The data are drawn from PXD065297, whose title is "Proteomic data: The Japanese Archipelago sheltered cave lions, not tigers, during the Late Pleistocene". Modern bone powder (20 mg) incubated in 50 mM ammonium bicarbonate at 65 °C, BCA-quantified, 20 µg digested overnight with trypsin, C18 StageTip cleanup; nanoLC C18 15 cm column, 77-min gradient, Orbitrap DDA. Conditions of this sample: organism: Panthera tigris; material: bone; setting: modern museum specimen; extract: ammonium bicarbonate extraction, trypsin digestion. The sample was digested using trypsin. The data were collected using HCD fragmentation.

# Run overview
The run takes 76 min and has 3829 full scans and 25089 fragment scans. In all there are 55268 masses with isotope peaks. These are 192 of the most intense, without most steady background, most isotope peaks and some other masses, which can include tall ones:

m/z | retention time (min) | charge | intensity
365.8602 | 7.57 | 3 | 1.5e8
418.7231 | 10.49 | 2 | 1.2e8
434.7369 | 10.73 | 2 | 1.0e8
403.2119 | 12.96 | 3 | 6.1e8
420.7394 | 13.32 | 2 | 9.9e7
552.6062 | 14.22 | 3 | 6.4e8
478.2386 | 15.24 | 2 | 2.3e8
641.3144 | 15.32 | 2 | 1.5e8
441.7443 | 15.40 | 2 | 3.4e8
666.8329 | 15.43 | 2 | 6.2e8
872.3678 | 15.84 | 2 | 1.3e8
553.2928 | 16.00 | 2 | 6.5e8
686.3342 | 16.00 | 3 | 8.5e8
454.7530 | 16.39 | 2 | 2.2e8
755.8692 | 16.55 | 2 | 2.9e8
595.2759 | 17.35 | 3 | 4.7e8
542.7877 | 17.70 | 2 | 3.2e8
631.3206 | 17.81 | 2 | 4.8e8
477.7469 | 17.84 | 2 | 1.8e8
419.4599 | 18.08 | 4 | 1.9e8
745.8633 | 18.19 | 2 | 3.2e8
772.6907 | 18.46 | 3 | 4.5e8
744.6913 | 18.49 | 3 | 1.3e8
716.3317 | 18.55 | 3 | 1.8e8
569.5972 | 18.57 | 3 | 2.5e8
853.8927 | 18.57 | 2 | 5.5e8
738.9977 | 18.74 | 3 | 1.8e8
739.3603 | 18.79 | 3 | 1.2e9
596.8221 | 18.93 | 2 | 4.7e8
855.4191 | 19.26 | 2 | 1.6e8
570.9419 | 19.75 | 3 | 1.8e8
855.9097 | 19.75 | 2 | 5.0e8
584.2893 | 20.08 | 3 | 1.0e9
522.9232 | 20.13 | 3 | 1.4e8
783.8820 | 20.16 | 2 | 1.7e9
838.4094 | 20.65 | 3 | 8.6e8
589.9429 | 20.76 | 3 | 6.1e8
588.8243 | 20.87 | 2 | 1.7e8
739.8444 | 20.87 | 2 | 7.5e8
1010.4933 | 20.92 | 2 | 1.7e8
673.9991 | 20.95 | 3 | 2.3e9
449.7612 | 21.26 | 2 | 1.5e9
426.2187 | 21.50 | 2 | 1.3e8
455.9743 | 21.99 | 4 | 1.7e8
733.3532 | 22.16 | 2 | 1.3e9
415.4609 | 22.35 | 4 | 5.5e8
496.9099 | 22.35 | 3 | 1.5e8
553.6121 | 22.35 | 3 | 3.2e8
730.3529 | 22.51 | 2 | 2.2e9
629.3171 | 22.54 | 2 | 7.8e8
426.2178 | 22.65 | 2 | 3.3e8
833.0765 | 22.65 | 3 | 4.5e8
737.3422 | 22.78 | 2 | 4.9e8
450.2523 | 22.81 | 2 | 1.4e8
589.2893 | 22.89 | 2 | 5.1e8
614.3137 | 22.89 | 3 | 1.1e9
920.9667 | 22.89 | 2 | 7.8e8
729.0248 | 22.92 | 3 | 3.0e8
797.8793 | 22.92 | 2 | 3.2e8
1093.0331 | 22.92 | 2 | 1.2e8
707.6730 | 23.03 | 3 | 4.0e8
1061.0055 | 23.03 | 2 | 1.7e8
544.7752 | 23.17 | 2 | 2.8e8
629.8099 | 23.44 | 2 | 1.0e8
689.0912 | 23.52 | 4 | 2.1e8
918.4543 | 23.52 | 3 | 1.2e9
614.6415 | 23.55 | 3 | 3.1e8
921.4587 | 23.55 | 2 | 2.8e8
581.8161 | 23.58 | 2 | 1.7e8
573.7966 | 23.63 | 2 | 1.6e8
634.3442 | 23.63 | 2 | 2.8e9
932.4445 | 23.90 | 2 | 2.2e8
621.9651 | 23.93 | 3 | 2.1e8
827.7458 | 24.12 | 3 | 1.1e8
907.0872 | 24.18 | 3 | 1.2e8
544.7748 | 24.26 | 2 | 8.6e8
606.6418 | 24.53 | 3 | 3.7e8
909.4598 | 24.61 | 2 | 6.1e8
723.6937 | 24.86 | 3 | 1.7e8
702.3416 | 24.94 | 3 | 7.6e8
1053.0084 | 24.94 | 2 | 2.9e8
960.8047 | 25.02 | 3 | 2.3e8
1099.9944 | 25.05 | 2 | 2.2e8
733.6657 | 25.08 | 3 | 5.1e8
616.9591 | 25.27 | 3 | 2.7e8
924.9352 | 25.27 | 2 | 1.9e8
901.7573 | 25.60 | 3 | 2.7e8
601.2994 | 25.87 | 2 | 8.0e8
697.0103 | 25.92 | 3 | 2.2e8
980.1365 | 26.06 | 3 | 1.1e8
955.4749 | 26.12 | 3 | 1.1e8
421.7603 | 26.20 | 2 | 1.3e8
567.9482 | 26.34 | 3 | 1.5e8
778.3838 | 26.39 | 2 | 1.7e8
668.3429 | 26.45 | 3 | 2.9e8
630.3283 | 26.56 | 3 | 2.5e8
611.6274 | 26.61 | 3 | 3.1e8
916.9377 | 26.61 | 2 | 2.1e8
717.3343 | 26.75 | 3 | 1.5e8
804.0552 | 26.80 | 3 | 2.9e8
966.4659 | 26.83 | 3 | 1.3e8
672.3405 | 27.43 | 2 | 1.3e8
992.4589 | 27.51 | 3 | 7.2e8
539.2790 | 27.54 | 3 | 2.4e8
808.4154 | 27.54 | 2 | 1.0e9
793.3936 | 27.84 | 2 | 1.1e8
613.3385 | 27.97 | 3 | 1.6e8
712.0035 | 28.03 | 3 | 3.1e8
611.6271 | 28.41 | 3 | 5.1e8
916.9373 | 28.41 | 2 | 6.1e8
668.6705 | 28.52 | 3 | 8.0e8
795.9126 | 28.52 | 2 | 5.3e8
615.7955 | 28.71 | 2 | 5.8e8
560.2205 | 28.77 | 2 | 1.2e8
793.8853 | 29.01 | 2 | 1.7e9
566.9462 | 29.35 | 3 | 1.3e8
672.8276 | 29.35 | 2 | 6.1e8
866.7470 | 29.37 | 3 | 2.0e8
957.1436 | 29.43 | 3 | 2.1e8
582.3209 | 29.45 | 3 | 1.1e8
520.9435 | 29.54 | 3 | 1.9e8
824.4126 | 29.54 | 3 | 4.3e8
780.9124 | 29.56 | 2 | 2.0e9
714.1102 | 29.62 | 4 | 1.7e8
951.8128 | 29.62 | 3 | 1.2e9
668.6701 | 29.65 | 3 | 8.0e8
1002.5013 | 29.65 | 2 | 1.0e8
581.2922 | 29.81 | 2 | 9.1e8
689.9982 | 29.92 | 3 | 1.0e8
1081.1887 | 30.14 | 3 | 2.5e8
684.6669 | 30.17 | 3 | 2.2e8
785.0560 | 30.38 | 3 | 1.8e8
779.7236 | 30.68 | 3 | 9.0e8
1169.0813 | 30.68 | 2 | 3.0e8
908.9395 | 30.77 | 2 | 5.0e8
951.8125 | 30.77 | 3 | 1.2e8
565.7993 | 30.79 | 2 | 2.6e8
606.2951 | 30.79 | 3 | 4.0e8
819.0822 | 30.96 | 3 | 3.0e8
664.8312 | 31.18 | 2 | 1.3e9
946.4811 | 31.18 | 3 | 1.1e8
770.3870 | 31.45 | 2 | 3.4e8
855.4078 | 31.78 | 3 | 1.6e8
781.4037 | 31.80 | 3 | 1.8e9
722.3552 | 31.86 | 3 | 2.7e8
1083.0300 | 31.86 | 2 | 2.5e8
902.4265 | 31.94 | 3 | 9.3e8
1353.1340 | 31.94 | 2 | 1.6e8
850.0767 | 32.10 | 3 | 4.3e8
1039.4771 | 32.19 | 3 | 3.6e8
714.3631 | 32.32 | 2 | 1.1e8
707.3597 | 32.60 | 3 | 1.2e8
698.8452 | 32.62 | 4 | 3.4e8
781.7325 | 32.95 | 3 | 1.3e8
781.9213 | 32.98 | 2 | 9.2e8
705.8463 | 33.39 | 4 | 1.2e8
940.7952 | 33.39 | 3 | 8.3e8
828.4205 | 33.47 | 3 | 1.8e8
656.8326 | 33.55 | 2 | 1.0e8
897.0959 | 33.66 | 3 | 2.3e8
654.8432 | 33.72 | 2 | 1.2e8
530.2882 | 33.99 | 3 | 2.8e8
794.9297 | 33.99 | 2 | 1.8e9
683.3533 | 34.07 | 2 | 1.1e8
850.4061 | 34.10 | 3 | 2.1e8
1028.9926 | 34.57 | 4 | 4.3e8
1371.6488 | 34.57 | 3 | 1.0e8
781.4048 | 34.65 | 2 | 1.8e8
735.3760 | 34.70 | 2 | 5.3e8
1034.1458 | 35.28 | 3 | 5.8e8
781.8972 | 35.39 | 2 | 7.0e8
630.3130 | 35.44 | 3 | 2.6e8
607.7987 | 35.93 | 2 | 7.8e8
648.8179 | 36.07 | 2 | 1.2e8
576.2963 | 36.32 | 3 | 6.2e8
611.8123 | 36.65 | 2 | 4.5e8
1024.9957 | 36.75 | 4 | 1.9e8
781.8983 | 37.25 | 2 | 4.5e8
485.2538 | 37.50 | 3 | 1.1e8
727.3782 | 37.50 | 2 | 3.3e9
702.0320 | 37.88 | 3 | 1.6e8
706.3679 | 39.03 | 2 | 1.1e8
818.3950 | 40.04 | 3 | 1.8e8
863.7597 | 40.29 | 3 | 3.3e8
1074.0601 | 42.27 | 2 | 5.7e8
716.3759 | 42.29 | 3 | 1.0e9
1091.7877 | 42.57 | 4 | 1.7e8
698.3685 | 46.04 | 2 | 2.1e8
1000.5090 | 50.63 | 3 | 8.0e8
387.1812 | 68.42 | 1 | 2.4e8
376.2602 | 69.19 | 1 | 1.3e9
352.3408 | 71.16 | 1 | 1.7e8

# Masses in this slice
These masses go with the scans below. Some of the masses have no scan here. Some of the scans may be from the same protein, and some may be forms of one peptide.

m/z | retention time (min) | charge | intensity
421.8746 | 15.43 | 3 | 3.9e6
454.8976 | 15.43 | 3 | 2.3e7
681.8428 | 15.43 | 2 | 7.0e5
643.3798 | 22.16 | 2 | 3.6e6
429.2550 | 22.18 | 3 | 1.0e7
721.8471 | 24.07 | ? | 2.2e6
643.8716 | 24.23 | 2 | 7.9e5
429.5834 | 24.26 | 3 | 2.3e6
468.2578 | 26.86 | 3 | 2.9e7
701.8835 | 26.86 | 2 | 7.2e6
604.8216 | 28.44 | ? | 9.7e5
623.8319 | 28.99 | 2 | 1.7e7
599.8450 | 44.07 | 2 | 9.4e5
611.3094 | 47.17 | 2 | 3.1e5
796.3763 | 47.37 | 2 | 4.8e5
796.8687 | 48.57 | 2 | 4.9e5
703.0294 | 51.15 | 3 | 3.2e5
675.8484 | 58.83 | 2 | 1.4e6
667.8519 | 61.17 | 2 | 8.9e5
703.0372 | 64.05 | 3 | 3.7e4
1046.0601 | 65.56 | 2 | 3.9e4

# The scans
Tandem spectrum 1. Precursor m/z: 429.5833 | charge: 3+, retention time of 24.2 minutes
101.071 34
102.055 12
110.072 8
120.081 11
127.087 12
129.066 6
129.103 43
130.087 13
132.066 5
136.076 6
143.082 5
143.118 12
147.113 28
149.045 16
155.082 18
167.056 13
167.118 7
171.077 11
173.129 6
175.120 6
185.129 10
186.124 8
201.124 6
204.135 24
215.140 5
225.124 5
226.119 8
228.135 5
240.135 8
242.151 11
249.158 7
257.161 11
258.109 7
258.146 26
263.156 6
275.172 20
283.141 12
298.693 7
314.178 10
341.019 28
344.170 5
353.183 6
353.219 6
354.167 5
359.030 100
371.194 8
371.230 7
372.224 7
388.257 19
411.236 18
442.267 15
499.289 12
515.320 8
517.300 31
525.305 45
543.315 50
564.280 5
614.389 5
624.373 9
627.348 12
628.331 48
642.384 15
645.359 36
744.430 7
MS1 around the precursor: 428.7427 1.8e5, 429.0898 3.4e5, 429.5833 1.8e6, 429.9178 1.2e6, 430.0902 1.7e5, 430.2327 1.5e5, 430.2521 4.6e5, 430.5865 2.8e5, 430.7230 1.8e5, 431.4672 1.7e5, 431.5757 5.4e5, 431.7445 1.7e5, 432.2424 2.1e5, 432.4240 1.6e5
Annotation:
- 147.113: y1 +K
- 275.172: y2 +Q
- 388.257: y3 +L
- 517.300: y4 +E
- 645.359: y5 +Q
- 744.430: y6 +V
- 371.230: b3 +KLQ(deam)
- 442.267: b4 +A
- 543.315: b5 +T
- 642.384: b6 +V
- 129.103: y1-H2O
- 130.087: y1-NH3
- 257.161: y2-H2O
- 258.146: y2-NH3
- 499.289: y4-H2O
- 627.348: y5-H2O
- 628.331: y5-NH3
- 314.178: y5-H2O++
- 353.219: b3-H2O
- 525.305: b5-H2O
- 263.156: b5-H2O++
- 624.373: b6-H2O
- 515.320: a5
- 614.389: a6
- 173.129: internal TV-CO
- 201.124: internal TV
- 228.135: internal VQ
- 242.151: internal LQ
- 258.109: internal QE
- 353.183: internal QEL-H2O
- 371.194: internal QEL
- 101.071: imm Q
- 102.055: imm E
Best match: KLQ(deam)ATVQELQK
Estimated confidence: confident
Not ruled out: none
From: Coronin (CORO1A, A0A9V1F4Q2, Panthera pardus)

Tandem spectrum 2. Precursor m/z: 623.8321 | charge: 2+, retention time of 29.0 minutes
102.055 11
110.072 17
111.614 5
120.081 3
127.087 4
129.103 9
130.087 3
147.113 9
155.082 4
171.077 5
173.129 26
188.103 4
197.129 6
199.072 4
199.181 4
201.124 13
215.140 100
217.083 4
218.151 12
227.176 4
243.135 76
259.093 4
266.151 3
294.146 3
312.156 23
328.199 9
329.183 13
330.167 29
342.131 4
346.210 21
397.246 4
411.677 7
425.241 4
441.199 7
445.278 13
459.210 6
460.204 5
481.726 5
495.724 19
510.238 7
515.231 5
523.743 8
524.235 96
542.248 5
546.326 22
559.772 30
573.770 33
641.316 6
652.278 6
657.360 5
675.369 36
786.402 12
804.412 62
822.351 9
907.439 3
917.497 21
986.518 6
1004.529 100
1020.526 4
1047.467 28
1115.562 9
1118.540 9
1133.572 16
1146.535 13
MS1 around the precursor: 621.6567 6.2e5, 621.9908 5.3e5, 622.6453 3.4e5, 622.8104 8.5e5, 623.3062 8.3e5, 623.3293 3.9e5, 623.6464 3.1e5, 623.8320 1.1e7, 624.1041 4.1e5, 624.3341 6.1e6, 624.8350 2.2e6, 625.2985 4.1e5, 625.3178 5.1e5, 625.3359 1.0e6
Annotation:
- 147.113: y1 +K
- 218.151: y2 +A
- 346.210: y3 +Q
- 445.278: y4 +V
- 546.326: y5 +T
- 675.369: y6 +E
- 804.412: y7 +E
- 917.497: y8 +L
- 1004.529: y9 +S
- 1133.572: y10 +E
- 243.135: b2 +LE
- 330.167: b3 +S
- 129.103: y1-H2O
- 130.087: y1-NH3
- 201.124: y2-NH3
- 328.199: y3-H2O
- 329.183: y3-NH3
- 657.360: y6-H2O
- 786.402: y7-H2O
- 986.518: y9-H2O
- 1115.562: y10-H2O
- 312.156: b3-H2O
- 425.241: b4-H2O
- 215.140: a2
- 199.072: internal ES-H2O
- 217.083: internal ES
- 259.093: internal EE
- 459.210: internal ESLE
- 102.055: imm E
Best match: LESLEETVQAK
Estimated confidence: confident
Not ruled out: none
From: Coronin (CORO1A, A0A9V1F4Q2, Panthera pardus)

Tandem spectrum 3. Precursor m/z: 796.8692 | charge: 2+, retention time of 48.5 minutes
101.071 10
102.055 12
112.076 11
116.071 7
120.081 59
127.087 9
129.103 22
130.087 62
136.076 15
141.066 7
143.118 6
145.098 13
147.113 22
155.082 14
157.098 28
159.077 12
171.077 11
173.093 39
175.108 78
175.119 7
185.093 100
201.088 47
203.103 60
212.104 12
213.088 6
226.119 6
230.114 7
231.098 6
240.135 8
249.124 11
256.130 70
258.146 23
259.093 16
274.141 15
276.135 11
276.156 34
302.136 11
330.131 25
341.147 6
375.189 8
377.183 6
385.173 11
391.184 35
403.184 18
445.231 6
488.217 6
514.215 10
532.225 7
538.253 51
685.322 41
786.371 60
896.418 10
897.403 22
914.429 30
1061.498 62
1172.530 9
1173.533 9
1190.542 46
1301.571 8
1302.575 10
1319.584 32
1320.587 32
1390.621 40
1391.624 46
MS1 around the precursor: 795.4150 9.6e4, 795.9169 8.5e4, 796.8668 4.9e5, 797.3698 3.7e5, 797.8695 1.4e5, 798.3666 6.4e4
Annotation:
- 147.113: y1 +K
- 276.156: y2 +E
- 391.184: y3 +N(deam)
- 538.253: y4 +F
- 685.322: y5 +F
- 786.371: y6 +T
- 914.429: y7 +Q
- 1061.498: y8 +F
- 1190.542: y9 +E
- 1319.584: y10 +E
- 1390.621: y11 +A
- 203.103: b2 +TT
- 274.141: b3 +A
- 403.184: b4 +E
- 532.225: b5 +E
- 129.103: y1-H2O
- 130.087: y1-NH3
- 258.146: y2-H2O
- 896.418: y7-H2O
- 897.403: y7-NH3
- 1172.530: y9-H2O
- 1301.571: y10-H2O
- 185.093: b2-H2O
- 256.130: b3-H2O
- 385.173: b4-H2O
- 514.215: b5-H2O
- 175.108: a2
- 375.189: a4
- 145.098: internal TA-CO
- 155.082: internal TA-H2O
- 173.093: internal TA
- 201.088: internal AE
- 212.104: internal QT-H2O
- 230.114: internal QT
- 231.098: internal EE-CO
- 249.124: internal TF
- 259.093: internal EE
- 276.135: internal FQ
- 302.136: internal TAE
- 330.131: internal AEE
- 377.183: internal FQT
- 101.071: imm Q
- 102.055: imm E
- 120.081: imm F
- 1173.533: y9-H2O M+1
- 1302.575: y10-H2O M+1
- 1320.587: y10 M+1
- 1391.624: y11 M+1
Best match: TTAEEFQTFFN(deam)EK
Estimated confidence: fairly confident
Not ruled out: none
From: Prothrombin (F2, A0A8C8WRZ8, Panthera leo)

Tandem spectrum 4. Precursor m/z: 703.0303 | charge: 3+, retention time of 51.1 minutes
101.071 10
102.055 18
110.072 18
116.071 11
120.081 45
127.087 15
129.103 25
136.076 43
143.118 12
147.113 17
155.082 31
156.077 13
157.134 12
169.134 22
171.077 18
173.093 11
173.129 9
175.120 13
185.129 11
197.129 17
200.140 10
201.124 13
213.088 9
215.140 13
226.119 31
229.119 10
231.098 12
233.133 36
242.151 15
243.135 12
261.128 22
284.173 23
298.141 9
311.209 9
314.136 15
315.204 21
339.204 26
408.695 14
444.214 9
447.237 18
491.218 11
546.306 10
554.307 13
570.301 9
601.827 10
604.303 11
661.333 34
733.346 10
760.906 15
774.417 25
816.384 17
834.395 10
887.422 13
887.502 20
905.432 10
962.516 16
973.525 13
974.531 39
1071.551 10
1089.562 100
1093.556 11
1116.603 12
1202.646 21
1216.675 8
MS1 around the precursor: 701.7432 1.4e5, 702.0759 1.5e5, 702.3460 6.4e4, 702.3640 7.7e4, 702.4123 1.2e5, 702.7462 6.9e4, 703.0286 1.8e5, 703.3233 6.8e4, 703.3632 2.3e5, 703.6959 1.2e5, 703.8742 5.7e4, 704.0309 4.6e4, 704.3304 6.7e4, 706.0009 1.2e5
Annotation:
- 147.113: y1 +K
- 284.173: y2 +H
- 447.237: y3 +Y
- 546.306: y4 +V
- 661.333: y5 +D
- 774.417: y6 +I
- 887.502: y7 +L
- 974.531: y8 +S
- 1089.562: y9 +N(deam)
- 1202.646: y10 +I
- 601.827: y10++
- 261.128: b2 +M(ox)L
- 491.218: b4 +TE
- 604.303: b5 +L
- 733.346: b6 +E
- 834.395: b7 +T
- 905.432: b8 +A
- 129.103: y1-H2O
- 1071.551: y9-H2O
- 197.129: b2-CH4SO
- 816.384: b7-H2O
- 887.422: b8-H2O
- 233.133: a2
- 155.082: internal TA-H2O
- 157.134: internal AI-CO
- 173.093: internal TA
- 173.129: internal SL-CO
- 185.129: internal AI
- 201.124: internal SL
- 213.088: internal TE-H2O
- 215.140: internal LT
- 229.119: internal IN(deam)
- 231.098: internal TE
- 243.135: internal EL
- 102.055: imm E
- 110.072: imm H
- 136.076: imm Y
Best match: M(ox)LTELETAIN(deam)SLIDVYHK
Estimated confidence: confident
Not ruled out: none
From: Protein S100-A8 (A0A8C9D859, Panthera leo)

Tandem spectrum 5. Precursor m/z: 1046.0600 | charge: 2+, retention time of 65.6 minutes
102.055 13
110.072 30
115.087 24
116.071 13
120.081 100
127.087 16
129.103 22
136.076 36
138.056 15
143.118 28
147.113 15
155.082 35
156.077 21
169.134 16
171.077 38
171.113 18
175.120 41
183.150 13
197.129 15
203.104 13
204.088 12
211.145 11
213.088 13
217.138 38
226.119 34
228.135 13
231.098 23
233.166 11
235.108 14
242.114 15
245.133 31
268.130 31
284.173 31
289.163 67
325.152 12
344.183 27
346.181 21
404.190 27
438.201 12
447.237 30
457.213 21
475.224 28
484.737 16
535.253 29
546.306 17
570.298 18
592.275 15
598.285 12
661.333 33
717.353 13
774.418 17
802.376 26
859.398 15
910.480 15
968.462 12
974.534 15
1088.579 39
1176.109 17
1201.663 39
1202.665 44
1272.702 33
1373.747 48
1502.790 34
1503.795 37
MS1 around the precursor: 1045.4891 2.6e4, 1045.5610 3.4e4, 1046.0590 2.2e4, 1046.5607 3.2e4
Annotation:
- 147.113: y1 +K
- 284.173: y2 +H
- 447.237: y3 +Y
- 546.306: y4 +V
- 661.333: y5 +D
- 774.418: y6 +I
- 974.534: y8 +SL
- 1088.579: y9 +N
- 1201.663: y10 +I
- 1272.702: y11 +A
- 1373.747: y12 +T
- 1502.790: y13 +E
- 245.133: b2 +ML
- 346.181: b3 +T
- 475.224: b4 +E
- 717.353: b6 +LE
- 129.103: y1-H2O
- 457.213: b4-H2O
- 570.298: b5-H2O
- 217.138: a2
- 344.183: internal LTE
- 102.055: imm E
- 110.072: imm H
- 136.076: imm Y
- 1202.665: y10 M+1
- 1503.795: y13 M+1
Best match: MLTELETAINSLIDVYHK via the M+1 peak
Estimated confidence: fairly confident
Not ruled out: none
From: Protein S100-A8 (A0A8C9D859, Panthera leo)

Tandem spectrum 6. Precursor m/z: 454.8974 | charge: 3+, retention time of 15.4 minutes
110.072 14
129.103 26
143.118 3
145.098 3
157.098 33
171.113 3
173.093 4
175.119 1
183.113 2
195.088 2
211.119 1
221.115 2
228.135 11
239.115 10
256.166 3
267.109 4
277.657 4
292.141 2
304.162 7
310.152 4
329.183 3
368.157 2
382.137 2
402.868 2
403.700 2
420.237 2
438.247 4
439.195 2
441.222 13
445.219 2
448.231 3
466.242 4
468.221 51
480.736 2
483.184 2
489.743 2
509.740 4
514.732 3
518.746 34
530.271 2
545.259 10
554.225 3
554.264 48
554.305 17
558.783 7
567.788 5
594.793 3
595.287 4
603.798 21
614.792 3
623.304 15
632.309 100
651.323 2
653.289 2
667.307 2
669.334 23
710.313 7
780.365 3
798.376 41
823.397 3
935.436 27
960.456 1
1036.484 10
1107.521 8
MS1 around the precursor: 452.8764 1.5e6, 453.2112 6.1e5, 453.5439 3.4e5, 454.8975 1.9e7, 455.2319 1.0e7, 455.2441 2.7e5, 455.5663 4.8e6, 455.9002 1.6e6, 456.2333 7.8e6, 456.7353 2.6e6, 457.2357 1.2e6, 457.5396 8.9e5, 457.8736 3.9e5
Annotation:
- 304.162: y2 +RE
- 441.222: y3 +H
- 221.115: y3++
- 554.305: y4 +I
- 277.657: y4++
- 669.334: y5 +D
- 798.376: y6 +E
- 935.436: y7 +H
- 468.221: y7++
- 1036.484: y8 +T
- 518.746: y8++
- 1107.521: y9 +A
- 554.264: y9++
- 603.798: y10++ +V
- 402.868: y10+++
- 632.309: y11++ +G
- 157.098: b2 +VG
- 256.166: b3 +V
- 530.271: b10++
- 651.323: y5-H2O
- 780.365: y6-H2O
- 509.740: y8-H2O++
- 545.259: y9-H2O++
- 594.793: y10-H2O++
- 595.287: y10-NH3++
- 623.304: y11-H2O++
- 129.103: a2
- 143.118: internal VA-CO
- 145.098: internal AT-CO
- 171.113: internal VA
- 173.093: internal AT
- 211.119: internal TH-CO
- 228.135: internal GVA
- 239.115: internal TH
- 267.109: internal HE
- 292.141: internal ATH-H2O
- 310.152: internal ATH
- 329.183: internal GVAT
- 368.157: internal THE
- 382.137: internal HED
- 439.195: internal ATHE
- 483.184: internal THED
- 110.072: imm H
Best match: VGVATHEDIHRE
Estimated confidence: confident
Not ruled out: none
From: Protein S100-A8 (A0A8C9D859, Panthera leo)

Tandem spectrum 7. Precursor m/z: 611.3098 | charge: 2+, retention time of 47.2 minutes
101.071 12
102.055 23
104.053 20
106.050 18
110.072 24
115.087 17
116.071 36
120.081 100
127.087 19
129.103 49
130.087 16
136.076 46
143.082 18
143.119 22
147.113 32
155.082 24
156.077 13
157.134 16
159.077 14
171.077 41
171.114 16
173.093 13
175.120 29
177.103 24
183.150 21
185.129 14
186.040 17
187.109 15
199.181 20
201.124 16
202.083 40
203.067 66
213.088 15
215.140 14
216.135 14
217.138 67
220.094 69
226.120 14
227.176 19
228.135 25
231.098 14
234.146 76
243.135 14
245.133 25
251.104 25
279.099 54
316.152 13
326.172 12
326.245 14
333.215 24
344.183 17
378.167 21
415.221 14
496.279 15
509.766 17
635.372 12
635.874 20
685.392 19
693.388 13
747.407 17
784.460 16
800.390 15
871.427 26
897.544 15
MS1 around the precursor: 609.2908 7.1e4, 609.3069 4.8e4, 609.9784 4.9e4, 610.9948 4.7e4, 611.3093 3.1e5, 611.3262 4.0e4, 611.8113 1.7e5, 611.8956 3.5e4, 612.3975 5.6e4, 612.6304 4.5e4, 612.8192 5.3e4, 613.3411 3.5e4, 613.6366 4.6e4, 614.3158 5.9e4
Annotation:
- 106.050: y1 +S
- 220.094: y2 +N
- 245.133: b2 +ML
- 202.083: y2-H2O
- 203.067: y2-NH3
- 316.152: y3-NH3
- 800.390: b7-H2O
- 871.427: b8-H2O
- 217.138: a2
- 326.172: internal LTE-H2O
- 344.183: internal LTE
- 415.221: internal LETA
- 102.055: imm E
- 104.053: imm M
Best match: MLTELETAINS
Estimated confidence: tentative
Not ruled out: none
From: Protein S100-A8 (A0A8C9D859, Panthera leo), if the peptide is right

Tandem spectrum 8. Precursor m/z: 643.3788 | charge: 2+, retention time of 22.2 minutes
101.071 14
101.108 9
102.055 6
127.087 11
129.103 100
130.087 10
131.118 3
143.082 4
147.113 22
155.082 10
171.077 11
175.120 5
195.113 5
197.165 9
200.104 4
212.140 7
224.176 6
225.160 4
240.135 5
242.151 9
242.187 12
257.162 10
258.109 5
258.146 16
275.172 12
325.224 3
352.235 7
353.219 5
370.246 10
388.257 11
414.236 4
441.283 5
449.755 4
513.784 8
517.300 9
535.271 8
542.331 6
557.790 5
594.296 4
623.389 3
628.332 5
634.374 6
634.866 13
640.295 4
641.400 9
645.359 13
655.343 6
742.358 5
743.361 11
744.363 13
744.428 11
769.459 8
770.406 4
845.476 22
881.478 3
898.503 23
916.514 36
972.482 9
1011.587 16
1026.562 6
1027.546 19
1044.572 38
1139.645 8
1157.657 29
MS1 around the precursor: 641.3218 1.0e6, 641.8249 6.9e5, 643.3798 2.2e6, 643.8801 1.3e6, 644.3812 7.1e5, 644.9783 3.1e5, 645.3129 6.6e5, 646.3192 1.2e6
Compared with scan 1, the neutral mass is about 0.99 Da lighter. The peaks in common include scan 1's y1, y2, y3, y4, y5 and y6. Moved by the same mass: that scan's b3 to 370.246, b4 to 441.283, b5 to 542.331, b6 to 641.400.
Annotation:
- 147.113: y1 +K
- 275.172: y2 +Q
- 388.257: y3 +L
- 517.300: y4 +E
- 645.359: y5 +Q
- 744.428: y6 +V
- 845.476: y7 +T
- 916.514: y8 +A
- 1044.572: y9 +Q
- 1157.657: y10 +L
- 242.187: b2 +KL
- 370.246: b3 +Q
- 441.283: b4 +A
- 542.331: b5 +T
- 641.400: b6 +V
- 769.459: b7 +Q
- 898.503: b8 +E
- 449.755: b8++
- 1011.587: b9 +L
- 1139.645: b10 +Q
- 129.103: y1-H2O
- 130.087: y1-NH3
- 257.162: y2-H2O
- 258.146: y2-NH3
- 628.332: y5-NH3
- 414.236: y7-H2O++
- 1026.562: y9-H2O
- 1027.546: y9-NH3
- 513.784: y9-H2O++
- 224.176: b2-H2O
- 225.160: b2-NH3
- 352.235: b3-H2O
- 353.219: b3-NH3
- 623.389: b6-H2O
- 881.478: b8-NH3
- 101.108: a1
- 634.374: precursor-H2O++
- 634.866: precursor-NH3++
- 200.104: internal QA
- 242.151: internal LQ
- 258.109: internal QE
- 101.071: imm Q
- 102.055: imm E
Best match: KLQATVQELQK
Estimated confidence: confident
Not ruled out: none
From: Coronin (CORO1A, A0A9V1F4Q2, Panthera pardus)

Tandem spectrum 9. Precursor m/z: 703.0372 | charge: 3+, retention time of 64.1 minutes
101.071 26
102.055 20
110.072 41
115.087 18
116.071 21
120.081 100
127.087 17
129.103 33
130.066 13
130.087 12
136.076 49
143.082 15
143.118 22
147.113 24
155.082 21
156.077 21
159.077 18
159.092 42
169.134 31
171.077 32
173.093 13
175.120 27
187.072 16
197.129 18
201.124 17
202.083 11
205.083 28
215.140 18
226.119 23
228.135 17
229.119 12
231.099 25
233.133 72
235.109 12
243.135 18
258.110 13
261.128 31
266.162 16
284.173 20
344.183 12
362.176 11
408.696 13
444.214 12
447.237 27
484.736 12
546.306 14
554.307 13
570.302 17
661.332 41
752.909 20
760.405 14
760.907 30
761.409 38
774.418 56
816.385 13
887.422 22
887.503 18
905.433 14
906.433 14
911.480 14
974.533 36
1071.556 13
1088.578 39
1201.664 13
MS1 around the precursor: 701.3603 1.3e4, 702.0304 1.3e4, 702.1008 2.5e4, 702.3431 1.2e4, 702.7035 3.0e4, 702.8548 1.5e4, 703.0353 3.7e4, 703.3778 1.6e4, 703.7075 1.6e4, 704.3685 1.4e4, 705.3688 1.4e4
Annotation:
- 147.113: y1 +K
- 284.173: y2 +H
- 447.237: y3 +Y
- 546.306: y4 +V
- 661.332: y5 +D
- 774.418: y6 +I
- 887.503: y7 +L
- 974.533: y8 +S
- 1088.578: y9 +N
- 1201.664: y10 +I
- 261.128: b2 +M(ox)L
- 362.176: b3 +T
- 905.433: b8
- 129.103: y1-H2O
- 130.087: y1-NH3
- 266.162: y2-H2O
- 1071.556: y9-NH3
- 197.129: b2-CH4SO
- 816.385: b7-H2O
- 887.422: b8-H2O
- 233.133: a2
- 344.183: internal LTE
- 102.055: imm E
- 110.072: imm H
- 136.076: imm Y
- 906.433: b8 M+1
Best match: M(ox)LTELETAINSLIDVYHK via the M+1 peak
Estimated confidence: confident
Not ruled out: none
From: Protein S100-A8 (A0A8C9D859, Panthera leo)

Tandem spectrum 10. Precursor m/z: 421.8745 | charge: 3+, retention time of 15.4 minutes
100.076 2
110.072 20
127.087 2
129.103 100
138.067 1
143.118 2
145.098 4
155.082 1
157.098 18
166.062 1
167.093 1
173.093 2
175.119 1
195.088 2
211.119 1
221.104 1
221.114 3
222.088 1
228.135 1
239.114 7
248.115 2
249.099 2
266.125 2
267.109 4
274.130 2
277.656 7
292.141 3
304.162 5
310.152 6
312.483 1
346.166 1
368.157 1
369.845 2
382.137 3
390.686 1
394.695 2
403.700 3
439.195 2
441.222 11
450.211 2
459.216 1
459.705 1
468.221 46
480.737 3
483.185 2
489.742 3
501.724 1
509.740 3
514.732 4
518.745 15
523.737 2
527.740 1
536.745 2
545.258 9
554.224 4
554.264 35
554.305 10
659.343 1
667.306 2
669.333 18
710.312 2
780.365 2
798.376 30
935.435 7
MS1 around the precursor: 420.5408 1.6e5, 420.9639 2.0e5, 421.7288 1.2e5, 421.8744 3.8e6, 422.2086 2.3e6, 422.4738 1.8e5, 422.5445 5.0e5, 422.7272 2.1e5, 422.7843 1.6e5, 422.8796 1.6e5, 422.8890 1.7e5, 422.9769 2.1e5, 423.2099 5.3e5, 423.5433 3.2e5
Against scan 6, this peptide measures about 99.07 Da lighter. The two peak together, so the shorter may have broken off the longer in the ion source. Shared peaks include scan 6's y4, y4++, y5, y6, y7, y7++, y8++ and y9++. Moved by the same mass, divided by the ion's charge: that scan's b3 to 157.098 (b2 here), y10+++ to 369.845 (y9+++ here).
Annotation:
- 304.162: y2 +RE
- 441.222: y3 +H
- 221.114: y3++
- 554.305: y4 +I
- 277.656: y4++
- 669.333: y5 +D
- 798.376: y6 +E
- 935.435: y7 +H
- 468.221: y7++
- 518.745: y8++ +T
- 346.166: y8+++
- 554.264: y9++ +A
- 369.845: y9+++
- 157.098: b2 +GV
- 228.135: b3 +A
- 710.312: b7
- 780.365: y6-H2O
- 390.686: y6-H2O++
- 459.216: y7-H2O++
- 459.705: y7-NH3++
- 509.740: y8-H2O++
- 545.258: y9-H2O++
- 129.103: a2
- 145.098: internal AT-CO
- 155.082: internal AT-H2O
- 173.093: internal AT
- 211.119: internal TH-CO
- 221.104: internal TH-H2O
- 239.114: internal TH
- 249.099: internal HE-H2O
- 267.109: internal HE
- 292.141: internal ATH-H2O
- 310.152: internal ATH
- 368.157: internal THE
- 382.137: internal HED
- 439.195: internal ATHE
- 483.185: internal THED
- 110.072: imm H
Best match: GVATHEDIHRE
Estimated confidence: confident
Not ruled out: none
From: Protein S100-A8 (A0A8C9D859, Panthera leo)

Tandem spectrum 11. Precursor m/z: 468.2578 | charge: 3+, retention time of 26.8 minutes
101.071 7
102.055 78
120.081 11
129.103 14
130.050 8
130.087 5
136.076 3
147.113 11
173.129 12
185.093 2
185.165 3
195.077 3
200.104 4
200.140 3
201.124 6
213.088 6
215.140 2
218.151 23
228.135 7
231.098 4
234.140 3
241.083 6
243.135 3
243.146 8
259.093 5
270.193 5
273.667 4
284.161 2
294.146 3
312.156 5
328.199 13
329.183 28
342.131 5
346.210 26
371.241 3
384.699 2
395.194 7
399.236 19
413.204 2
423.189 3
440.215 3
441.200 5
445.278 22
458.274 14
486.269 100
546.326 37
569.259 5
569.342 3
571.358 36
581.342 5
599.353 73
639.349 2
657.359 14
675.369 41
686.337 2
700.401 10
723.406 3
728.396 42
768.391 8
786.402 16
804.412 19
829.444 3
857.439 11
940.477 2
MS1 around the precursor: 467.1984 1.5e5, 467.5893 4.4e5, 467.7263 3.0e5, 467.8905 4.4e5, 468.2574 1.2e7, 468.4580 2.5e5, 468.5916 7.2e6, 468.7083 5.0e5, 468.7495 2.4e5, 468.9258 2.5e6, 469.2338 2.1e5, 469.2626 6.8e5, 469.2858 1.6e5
Relative to scan 2, the neutral mass is about 156.10 Da heavier. The peaks in common include that scan's y1, y2, y3, y4, y5, y6 and y7. Shifted by that mass: that scan's b2 to 399.236 (b3 here), b3 to 486.269 (b4 here).
Annotation:
- 147.113: y1 +K
- 218.151: y2 +A
- 346.210: y3 +Q
- 445.278: y4 +V
- 546.326: y5 +T
- 273.667: y5++
- 675.369: y6 +E
- 804.412: y7 +E
- 270.193: b2 +RL
- 399.236: b3 +E
- 486.269: b4 +S
- 599.353: b5 +L
- 728.396: b6 +E
- 857.439: b7 +E
- 129.103: y1-H2O
- 130.087: y1-NH3
- 200.140: y2-H2O
- 201.124: y2-NH3
- 328.199: y3-H2O
- 329.183: y3-NH3
- 657.359: y6-H2O
- 786.402: y7-H2O
- 581.342: b5-H2O
- 940.477: b8-H2O
- 371.241: a3
- 458.274: a4
- 571.358: a5
- 700.401: a6
- 829.444: a7
- 200.104: internal QA
- 213.088: internal ET-H2O
- 215.140: internal LE-CO
- 228.135: internal VQ
- 231.098: internal ET
- 241.083: internal EE-H2O
- 243.135: internal LE
- 259.093: internal EE
- 101.071: imm Q
- 102.055: imm E
Best match: RLESLEETVQAK
Estimated confidence: confident
Not ruled out: none
From: Coronin (CORO1A, A0A9V1F4Q2, Panthera pardus)

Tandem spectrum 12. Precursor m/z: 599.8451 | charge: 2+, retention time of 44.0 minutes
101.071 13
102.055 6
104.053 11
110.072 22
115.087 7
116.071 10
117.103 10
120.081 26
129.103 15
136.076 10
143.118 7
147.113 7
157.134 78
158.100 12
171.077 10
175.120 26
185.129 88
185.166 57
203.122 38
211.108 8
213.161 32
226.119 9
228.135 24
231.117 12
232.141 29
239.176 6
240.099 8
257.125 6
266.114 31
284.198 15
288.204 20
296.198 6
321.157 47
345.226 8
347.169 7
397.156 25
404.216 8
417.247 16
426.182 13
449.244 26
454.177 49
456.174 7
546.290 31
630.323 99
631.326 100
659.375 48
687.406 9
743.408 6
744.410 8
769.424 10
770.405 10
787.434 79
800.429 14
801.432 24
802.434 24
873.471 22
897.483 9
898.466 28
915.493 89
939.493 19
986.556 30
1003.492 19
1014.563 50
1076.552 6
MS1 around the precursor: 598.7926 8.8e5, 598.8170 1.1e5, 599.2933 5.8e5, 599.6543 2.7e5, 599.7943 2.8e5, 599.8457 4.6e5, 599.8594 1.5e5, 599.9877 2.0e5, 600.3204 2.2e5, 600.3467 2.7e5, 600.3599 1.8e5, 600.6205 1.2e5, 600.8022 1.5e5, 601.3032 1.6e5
Annotation:
- 175.120: y1 +R
- 288.204: y2 +L
- 417.247: y3 +E
- 546.290: y4 +E
- 659.375: y5 +L
- 787.434: y6 +Q
- 915.493: y7 +Q
- 1014.563: y8 +V
- 185.129: b2 +AL
- 284.198: b3 +V
- 769.424: y6-H2O
- 770.405: y6-NH3
- 897.483: y7-H2O
- 898.466: y7-NH3
- 449.244: y7-H2O++
- 157.134: a2
- 101.071: imm Q
- 102.055: imm E
Best match: ALVQQLEELR
Estimated confidence: confident
Not ruled out: none
From: Apolipoprotein A-IV (APOA4, A0A8C8Y0J9, Panthera leo)

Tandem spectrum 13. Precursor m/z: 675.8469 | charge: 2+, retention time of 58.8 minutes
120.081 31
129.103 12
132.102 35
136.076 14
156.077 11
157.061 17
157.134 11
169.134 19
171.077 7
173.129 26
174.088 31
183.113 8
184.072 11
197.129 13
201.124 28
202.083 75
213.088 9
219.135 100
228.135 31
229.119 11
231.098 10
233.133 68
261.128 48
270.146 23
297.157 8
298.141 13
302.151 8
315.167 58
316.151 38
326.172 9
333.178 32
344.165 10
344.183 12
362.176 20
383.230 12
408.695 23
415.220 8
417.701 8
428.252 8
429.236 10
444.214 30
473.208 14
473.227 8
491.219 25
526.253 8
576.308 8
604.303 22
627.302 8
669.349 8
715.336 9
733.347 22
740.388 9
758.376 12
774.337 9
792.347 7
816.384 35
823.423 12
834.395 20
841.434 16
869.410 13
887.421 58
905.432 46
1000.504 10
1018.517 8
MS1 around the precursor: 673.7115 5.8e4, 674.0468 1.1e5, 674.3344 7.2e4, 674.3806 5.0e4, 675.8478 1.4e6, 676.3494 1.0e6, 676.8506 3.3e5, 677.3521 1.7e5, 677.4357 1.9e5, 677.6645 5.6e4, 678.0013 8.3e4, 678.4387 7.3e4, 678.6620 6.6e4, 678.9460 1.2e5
Compared with scan 4, the neutral mass is about 756.39 Da lighter. Shared peaks include that scan's b2, b4, b5, b6, b7 and b8. Moved by the same mass: that scan's y9 to 333.178 (y3 here).
Annotation:
- 132.102: y1 +L
- 219.135: y2 +S
- 333.178: y3 +N
- 261.128: b2 +M(ox)L
- 362.176: b3 +T
- 491.219: b4 +E
- 604.303: b5 +L
- 733.347: b6 +E
- 834.395: b7 +T
- 905.432: b8 +A
- 1018.517: b9 +I
- 201.124: y2-H2O
- 315.167: y3-H2O
- 316.151: y3-NH3
- 428.252: y4-H2O
- 429.236: y4-NH3
- 197.129: b2-CH4SO
- 344.165: b3-H2O
- 473.208: b4-H2O
- 669.349: b6-CH4SO
- 715.336: b6-H2O
- 816.384: b7-H2O
- 841.434: b8-CH4SO
- 887.421: b8-H2O
- 1000.504: b9-H2O
- 233.133: a2
- 576.308: a5
- 174.088: internal NS-CO
- 184.072: internal NS-H2O
- 202.083: internal NS
- 213.088: internal TE-H2O
- 228.135: internal IN
- 231.098: internal TE
- 326.172: internal LTE-H2O
- 344.183: internal LTE
- 415.220: internal LETA
- 473.227: internal TELE
Best match: M(ox)LTELETAINSL
Estimated confidence: confident
Not ruled out: none
From: Protein S100-A8 (A0A8C9D859, Panthera leo)

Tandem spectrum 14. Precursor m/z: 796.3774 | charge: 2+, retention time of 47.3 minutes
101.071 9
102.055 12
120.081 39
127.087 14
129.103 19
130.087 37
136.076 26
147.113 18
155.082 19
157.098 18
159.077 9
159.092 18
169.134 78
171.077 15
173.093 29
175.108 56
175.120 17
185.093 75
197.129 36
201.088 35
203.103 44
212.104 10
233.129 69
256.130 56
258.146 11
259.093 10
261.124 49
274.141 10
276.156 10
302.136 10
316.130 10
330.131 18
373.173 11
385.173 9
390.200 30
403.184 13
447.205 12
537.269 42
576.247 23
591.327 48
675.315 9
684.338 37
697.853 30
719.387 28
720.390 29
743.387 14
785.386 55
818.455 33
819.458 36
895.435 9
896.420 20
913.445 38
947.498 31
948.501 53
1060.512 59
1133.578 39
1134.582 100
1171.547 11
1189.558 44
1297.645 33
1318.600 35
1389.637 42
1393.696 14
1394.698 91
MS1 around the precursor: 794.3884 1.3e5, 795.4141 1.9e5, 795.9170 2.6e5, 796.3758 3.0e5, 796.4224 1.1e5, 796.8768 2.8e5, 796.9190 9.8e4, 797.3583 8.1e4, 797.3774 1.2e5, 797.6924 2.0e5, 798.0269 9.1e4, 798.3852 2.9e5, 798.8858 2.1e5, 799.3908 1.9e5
Relative to scan 3, this peptide measures about 0.98 Da lighter. The peaks in common include scan 3's b2, b3, b4, y1 and y2. Shifted by that mass: that scan's y3 to 390.200, y4 to 537.269, y5 to 684.338, y6 to 785.386, y7 to 913.445.
Annotation:
- 147.113: y1 +K
- 276.156: y2 +E
- 390.200: y3 +N
- 537.269: y4 +F
- 684.338: y5 +F
- 785.386: y6 +T
- 913.445: y7 +Q
- 1060.512: y8 +F
- 1189.558: y9 +E
- 1318.600: y10 +E
- 1389.637: y11 +A
- 203.103: b2 +TT
- 274.141: b3 +A
- 403.184: b4 +E
- 129.103: y1-H2O
- 130.087: y1-NH3
- 258.146: y2-H2O
- 373.173: y3-NH3
- 895.435: y7-H2O
- 896.420: y7-NH3
- 1171.547: y9-H2O
- 185.093: b2-H2O
- 256.130: b3-H2O
- 385.173: b4-H2O
- 175.108: a2
- 155.082: internal TA-H2O
- 173.093: internal TA
- 201.088: internal AE
- 259.093: internal EE
- 302.136: internal TAE
- 330.131: internal AEE
- 101.071: imm Q
- 102.055: imm E
- 120.081: imm F
Best match: TTAEEFQTFFNEK
Estimated confidence: fairly confident
Not ruled out: none
From: Prothrombin (F2, A0A8C8WRZ8, Panthera leo)

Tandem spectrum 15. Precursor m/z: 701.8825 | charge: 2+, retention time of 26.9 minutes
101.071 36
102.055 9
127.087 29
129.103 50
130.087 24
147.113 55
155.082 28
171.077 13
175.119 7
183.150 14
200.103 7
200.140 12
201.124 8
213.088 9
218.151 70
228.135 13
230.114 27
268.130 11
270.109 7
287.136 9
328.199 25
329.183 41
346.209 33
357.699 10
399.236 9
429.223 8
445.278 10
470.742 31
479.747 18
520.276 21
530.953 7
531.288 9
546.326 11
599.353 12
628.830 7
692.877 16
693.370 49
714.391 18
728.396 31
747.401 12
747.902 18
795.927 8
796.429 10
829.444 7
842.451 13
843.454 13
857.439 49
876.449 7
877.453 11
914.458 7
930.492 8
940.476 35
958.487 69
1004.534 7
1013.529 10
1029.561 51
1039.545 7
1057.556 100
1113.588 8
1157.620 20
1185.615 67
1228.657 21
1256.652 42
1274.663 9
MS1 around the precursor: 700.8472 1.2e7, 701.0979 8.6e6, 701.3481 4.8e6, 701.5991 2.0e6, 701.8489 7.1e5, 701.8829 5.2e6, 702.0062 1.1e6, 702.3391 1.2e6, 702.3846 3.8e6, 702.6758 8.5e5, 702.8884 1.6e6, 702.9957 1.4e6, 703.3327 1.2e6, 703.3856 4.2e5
The same neutral mass as scan 11, in a different charge state and at about the same time. The peaks in common include scan 11's b5, b6, b7, y1, y2, y3, y4 and y5.
Annotation:
- 147.113: y1 +K
- 218.151: y2 +A
- 346.209: y3 +Q
- 445.278: y4 +V
- 546.326: y5 +T
- 1004.534: y9
- 399.236: b3 +RLE
- 599.353: b5 +SL
- 728.396: b6 +E
- 857.439: b7 +E
- 429.223: b7++
- 958.487: b8 +T
- 479.747: b8++
- 1057.556: b9 +V
- 1185.615: b10 +Q
- 1256.652: b11 +A
- 628.830: b11++
- 129.103: y1-H2O
- 130.087: y1-NH3
- 200.140: y2-H2O
- 201.124: y2-NH3
- 328.199: y3-H2O
- 329.183: y3-NH3
- 1228.657: y11-H2O
- 940.476: b8-H2O
- 470.742: b8-H2O++
- 1039.545: b9-H2O
- 520.276: b9-H2O++
- 829.444: a7
- 930.492: a8
- 1029.561: a9
- 1157.620: a10
- 692.877: precursor-H2O++
- 693.370: precursor-NH3++
- 200.103: internal QA
- 228.135: internal VQ
- 101.071: imm Q
- 102.055: imm E
Best match: RLESLEETVQAK
Estimated confidence: confident
Not ruled out: none
From: Coronin (CORO1A, A0A9V1F4Q2, Panthera pardus)

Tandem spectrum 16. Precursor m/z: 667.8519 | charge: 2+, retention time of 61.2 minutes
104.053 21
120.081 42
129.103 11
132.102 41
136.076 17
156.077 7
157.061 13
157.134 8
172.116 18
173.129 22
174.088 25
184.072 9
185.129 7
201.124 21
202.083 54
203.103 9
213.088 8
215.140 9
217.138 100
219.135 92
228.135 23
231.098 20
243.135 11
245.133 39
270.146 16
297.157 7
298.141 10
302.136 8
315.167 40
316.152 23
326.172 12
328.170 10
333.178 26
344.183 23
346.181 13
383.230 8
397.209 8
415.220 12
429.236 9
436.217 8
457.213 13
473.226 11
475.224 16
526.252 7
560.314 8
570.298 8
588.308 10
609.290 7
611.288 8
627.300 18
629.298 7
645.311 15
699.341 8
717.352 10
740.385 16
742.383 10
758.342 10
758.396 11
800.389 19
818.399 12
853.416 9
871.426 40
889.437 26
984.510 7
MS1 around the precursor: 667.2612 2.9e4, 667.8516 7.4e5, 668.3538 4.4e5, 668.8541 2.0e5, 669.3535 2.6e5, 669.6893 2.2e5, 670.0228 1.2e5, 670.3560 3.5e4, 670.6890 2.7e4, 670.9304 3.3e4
Compared with scan 13, this peptide measures about 15.99 Da lighter. The peaks in common include scan 13's y1, y2 and y3. Shifted by that mass: scan 13's b2 to 245.133, b3 to 346.181, b4 to 475.224, b5 to 588.308, b6 to 717.352.
Annotation:
- 132.102: y1 +L
- 219.135: y2 +S
- 333.178: y3 +N
- 245.133: b2 +ML
- 346.181: b3 +T
- 475.224: b4 +E
- 588.308: b5 +L
- 717.352: b6 +E
- 818.399: b7 +T
- 889.437: b8 +A
- 201.124: y2-H2O
- 315.167: y3-H2O
- 316.152: y3-NH3
- 429.236: y4-NH3
- 328.170: b3-H2O
- 457.213: b4-H2O
- 570.298: b5-H2O
- 699.341: b6-H2O
- 800.389: b7-H2O
- 871.426: b8-H2O
- 984.510: b9-H2O
- 217.138: a2
- 560.314: a5
- 157.134: internal AI-CO
- 174.088: internal NS-CO
- 184.072: internal NS-H2O
- 185.129: internal AI
- 202.083: internal NS
- 203.103: internal TE-CO
- 213.088: internal TE-H2O
- 215.140: internal LT
- 228.135: internal IN
- 231.098: internal TE
- 243.135: internal EL
- 302.136: internal ETA
- 326.172: internal LTE-H2O
- 344.183: internal LTE
- 415.220: internal LETA
- 473.226: internal TELE
- 104.053: imm M
Best match: MLTELETAINSL
Estimated confidence: confident
Not ruled out: none
From: Protein S100-A8 (A0A8C9D859, Panthera leo)

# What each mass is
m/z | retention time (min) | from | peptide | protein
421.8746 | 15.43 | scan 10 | GVATHEDIHRE | Protein S100-A8 (A0A8C9D859)
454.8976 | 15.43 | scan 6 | VGVATHEDIHRE | Protein S100-A8 (A0A8C9D859)
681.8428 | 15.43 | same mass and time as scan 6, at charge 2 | VGVATHEDIHRE | Protein S100-A8 (A0A8C9D859)
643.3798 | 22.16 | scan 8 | KLQATVQELQK | CORO1A
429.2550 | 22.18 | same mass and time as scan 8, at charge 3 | KLQATVQELQK | CORO1A
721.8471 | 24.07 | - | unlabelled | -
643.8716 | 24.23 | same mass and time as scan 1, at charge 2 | KLQ(deam)ATVQELQK | CORO1A
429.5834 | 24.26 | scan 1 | KLQ(deam)ATVQELQK | CORO1A
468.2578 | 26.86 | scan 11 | RLESLEETVQAK | CORO1A
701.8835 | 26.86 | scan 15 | RLESLEETVQAK | CORO1A
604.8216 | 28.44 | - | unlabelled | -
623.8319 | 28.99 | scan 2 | LESLEETVQAK | CORO1A
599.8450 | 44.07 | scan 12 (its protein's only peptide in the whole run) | ALVQQLEELR | APOA4 (rests on one peptide)
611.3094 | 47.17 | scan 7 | MLTELETAINS (uncertain) | Protein S100-A8 (A0A8C9D859), if the peptide is right
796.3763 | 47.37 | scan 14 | TTAEEFQTFFNEK | Prothrombin (A0A8C8WRZ8)
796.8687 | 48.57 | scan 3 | TTAEEFQTFFN(deam)EK | Prothrombin (A0A8C8WRZ8)
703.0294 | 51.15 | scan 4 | M(ox)LTELETAIN(deam)SLIDVYHK | Protein S100-A8 (A0A8C9D859)
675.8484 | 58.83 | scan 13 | M(ox)LTELETAINSL | Protein S100-A8 (A0A8C9D859)
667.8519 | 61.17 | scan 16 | MLTELETAINSL | Protein S100-A8 (A0A8C9D859)
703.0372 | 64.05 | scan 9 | M(ox)LTELETAINSLIDVYHK via the M+1 peak | Protein S100-A8 (A0A8C9D859)
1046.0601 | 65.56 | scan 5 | MLTELETAINSLIDVYHK via the M+1 peak | Protein S100-A8 (A0A8C9D859)

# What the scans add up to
- Scans 1, 2, 8, 11 and 15: 3 peptides of Coronin (CORO1A, A0A9V1F4Q2, Panthera pardus). These scans cover residues 432-454 of its 454 residues.
- Scans 4, 5, 6, 9, 10, 13 and 16: 4 peptides of Protein S100-A8 (A0A8C9D859, Panthera leo). These scans cover residues 141-158 and 218-229 of its 229 residues. Scan 7 may belong here too.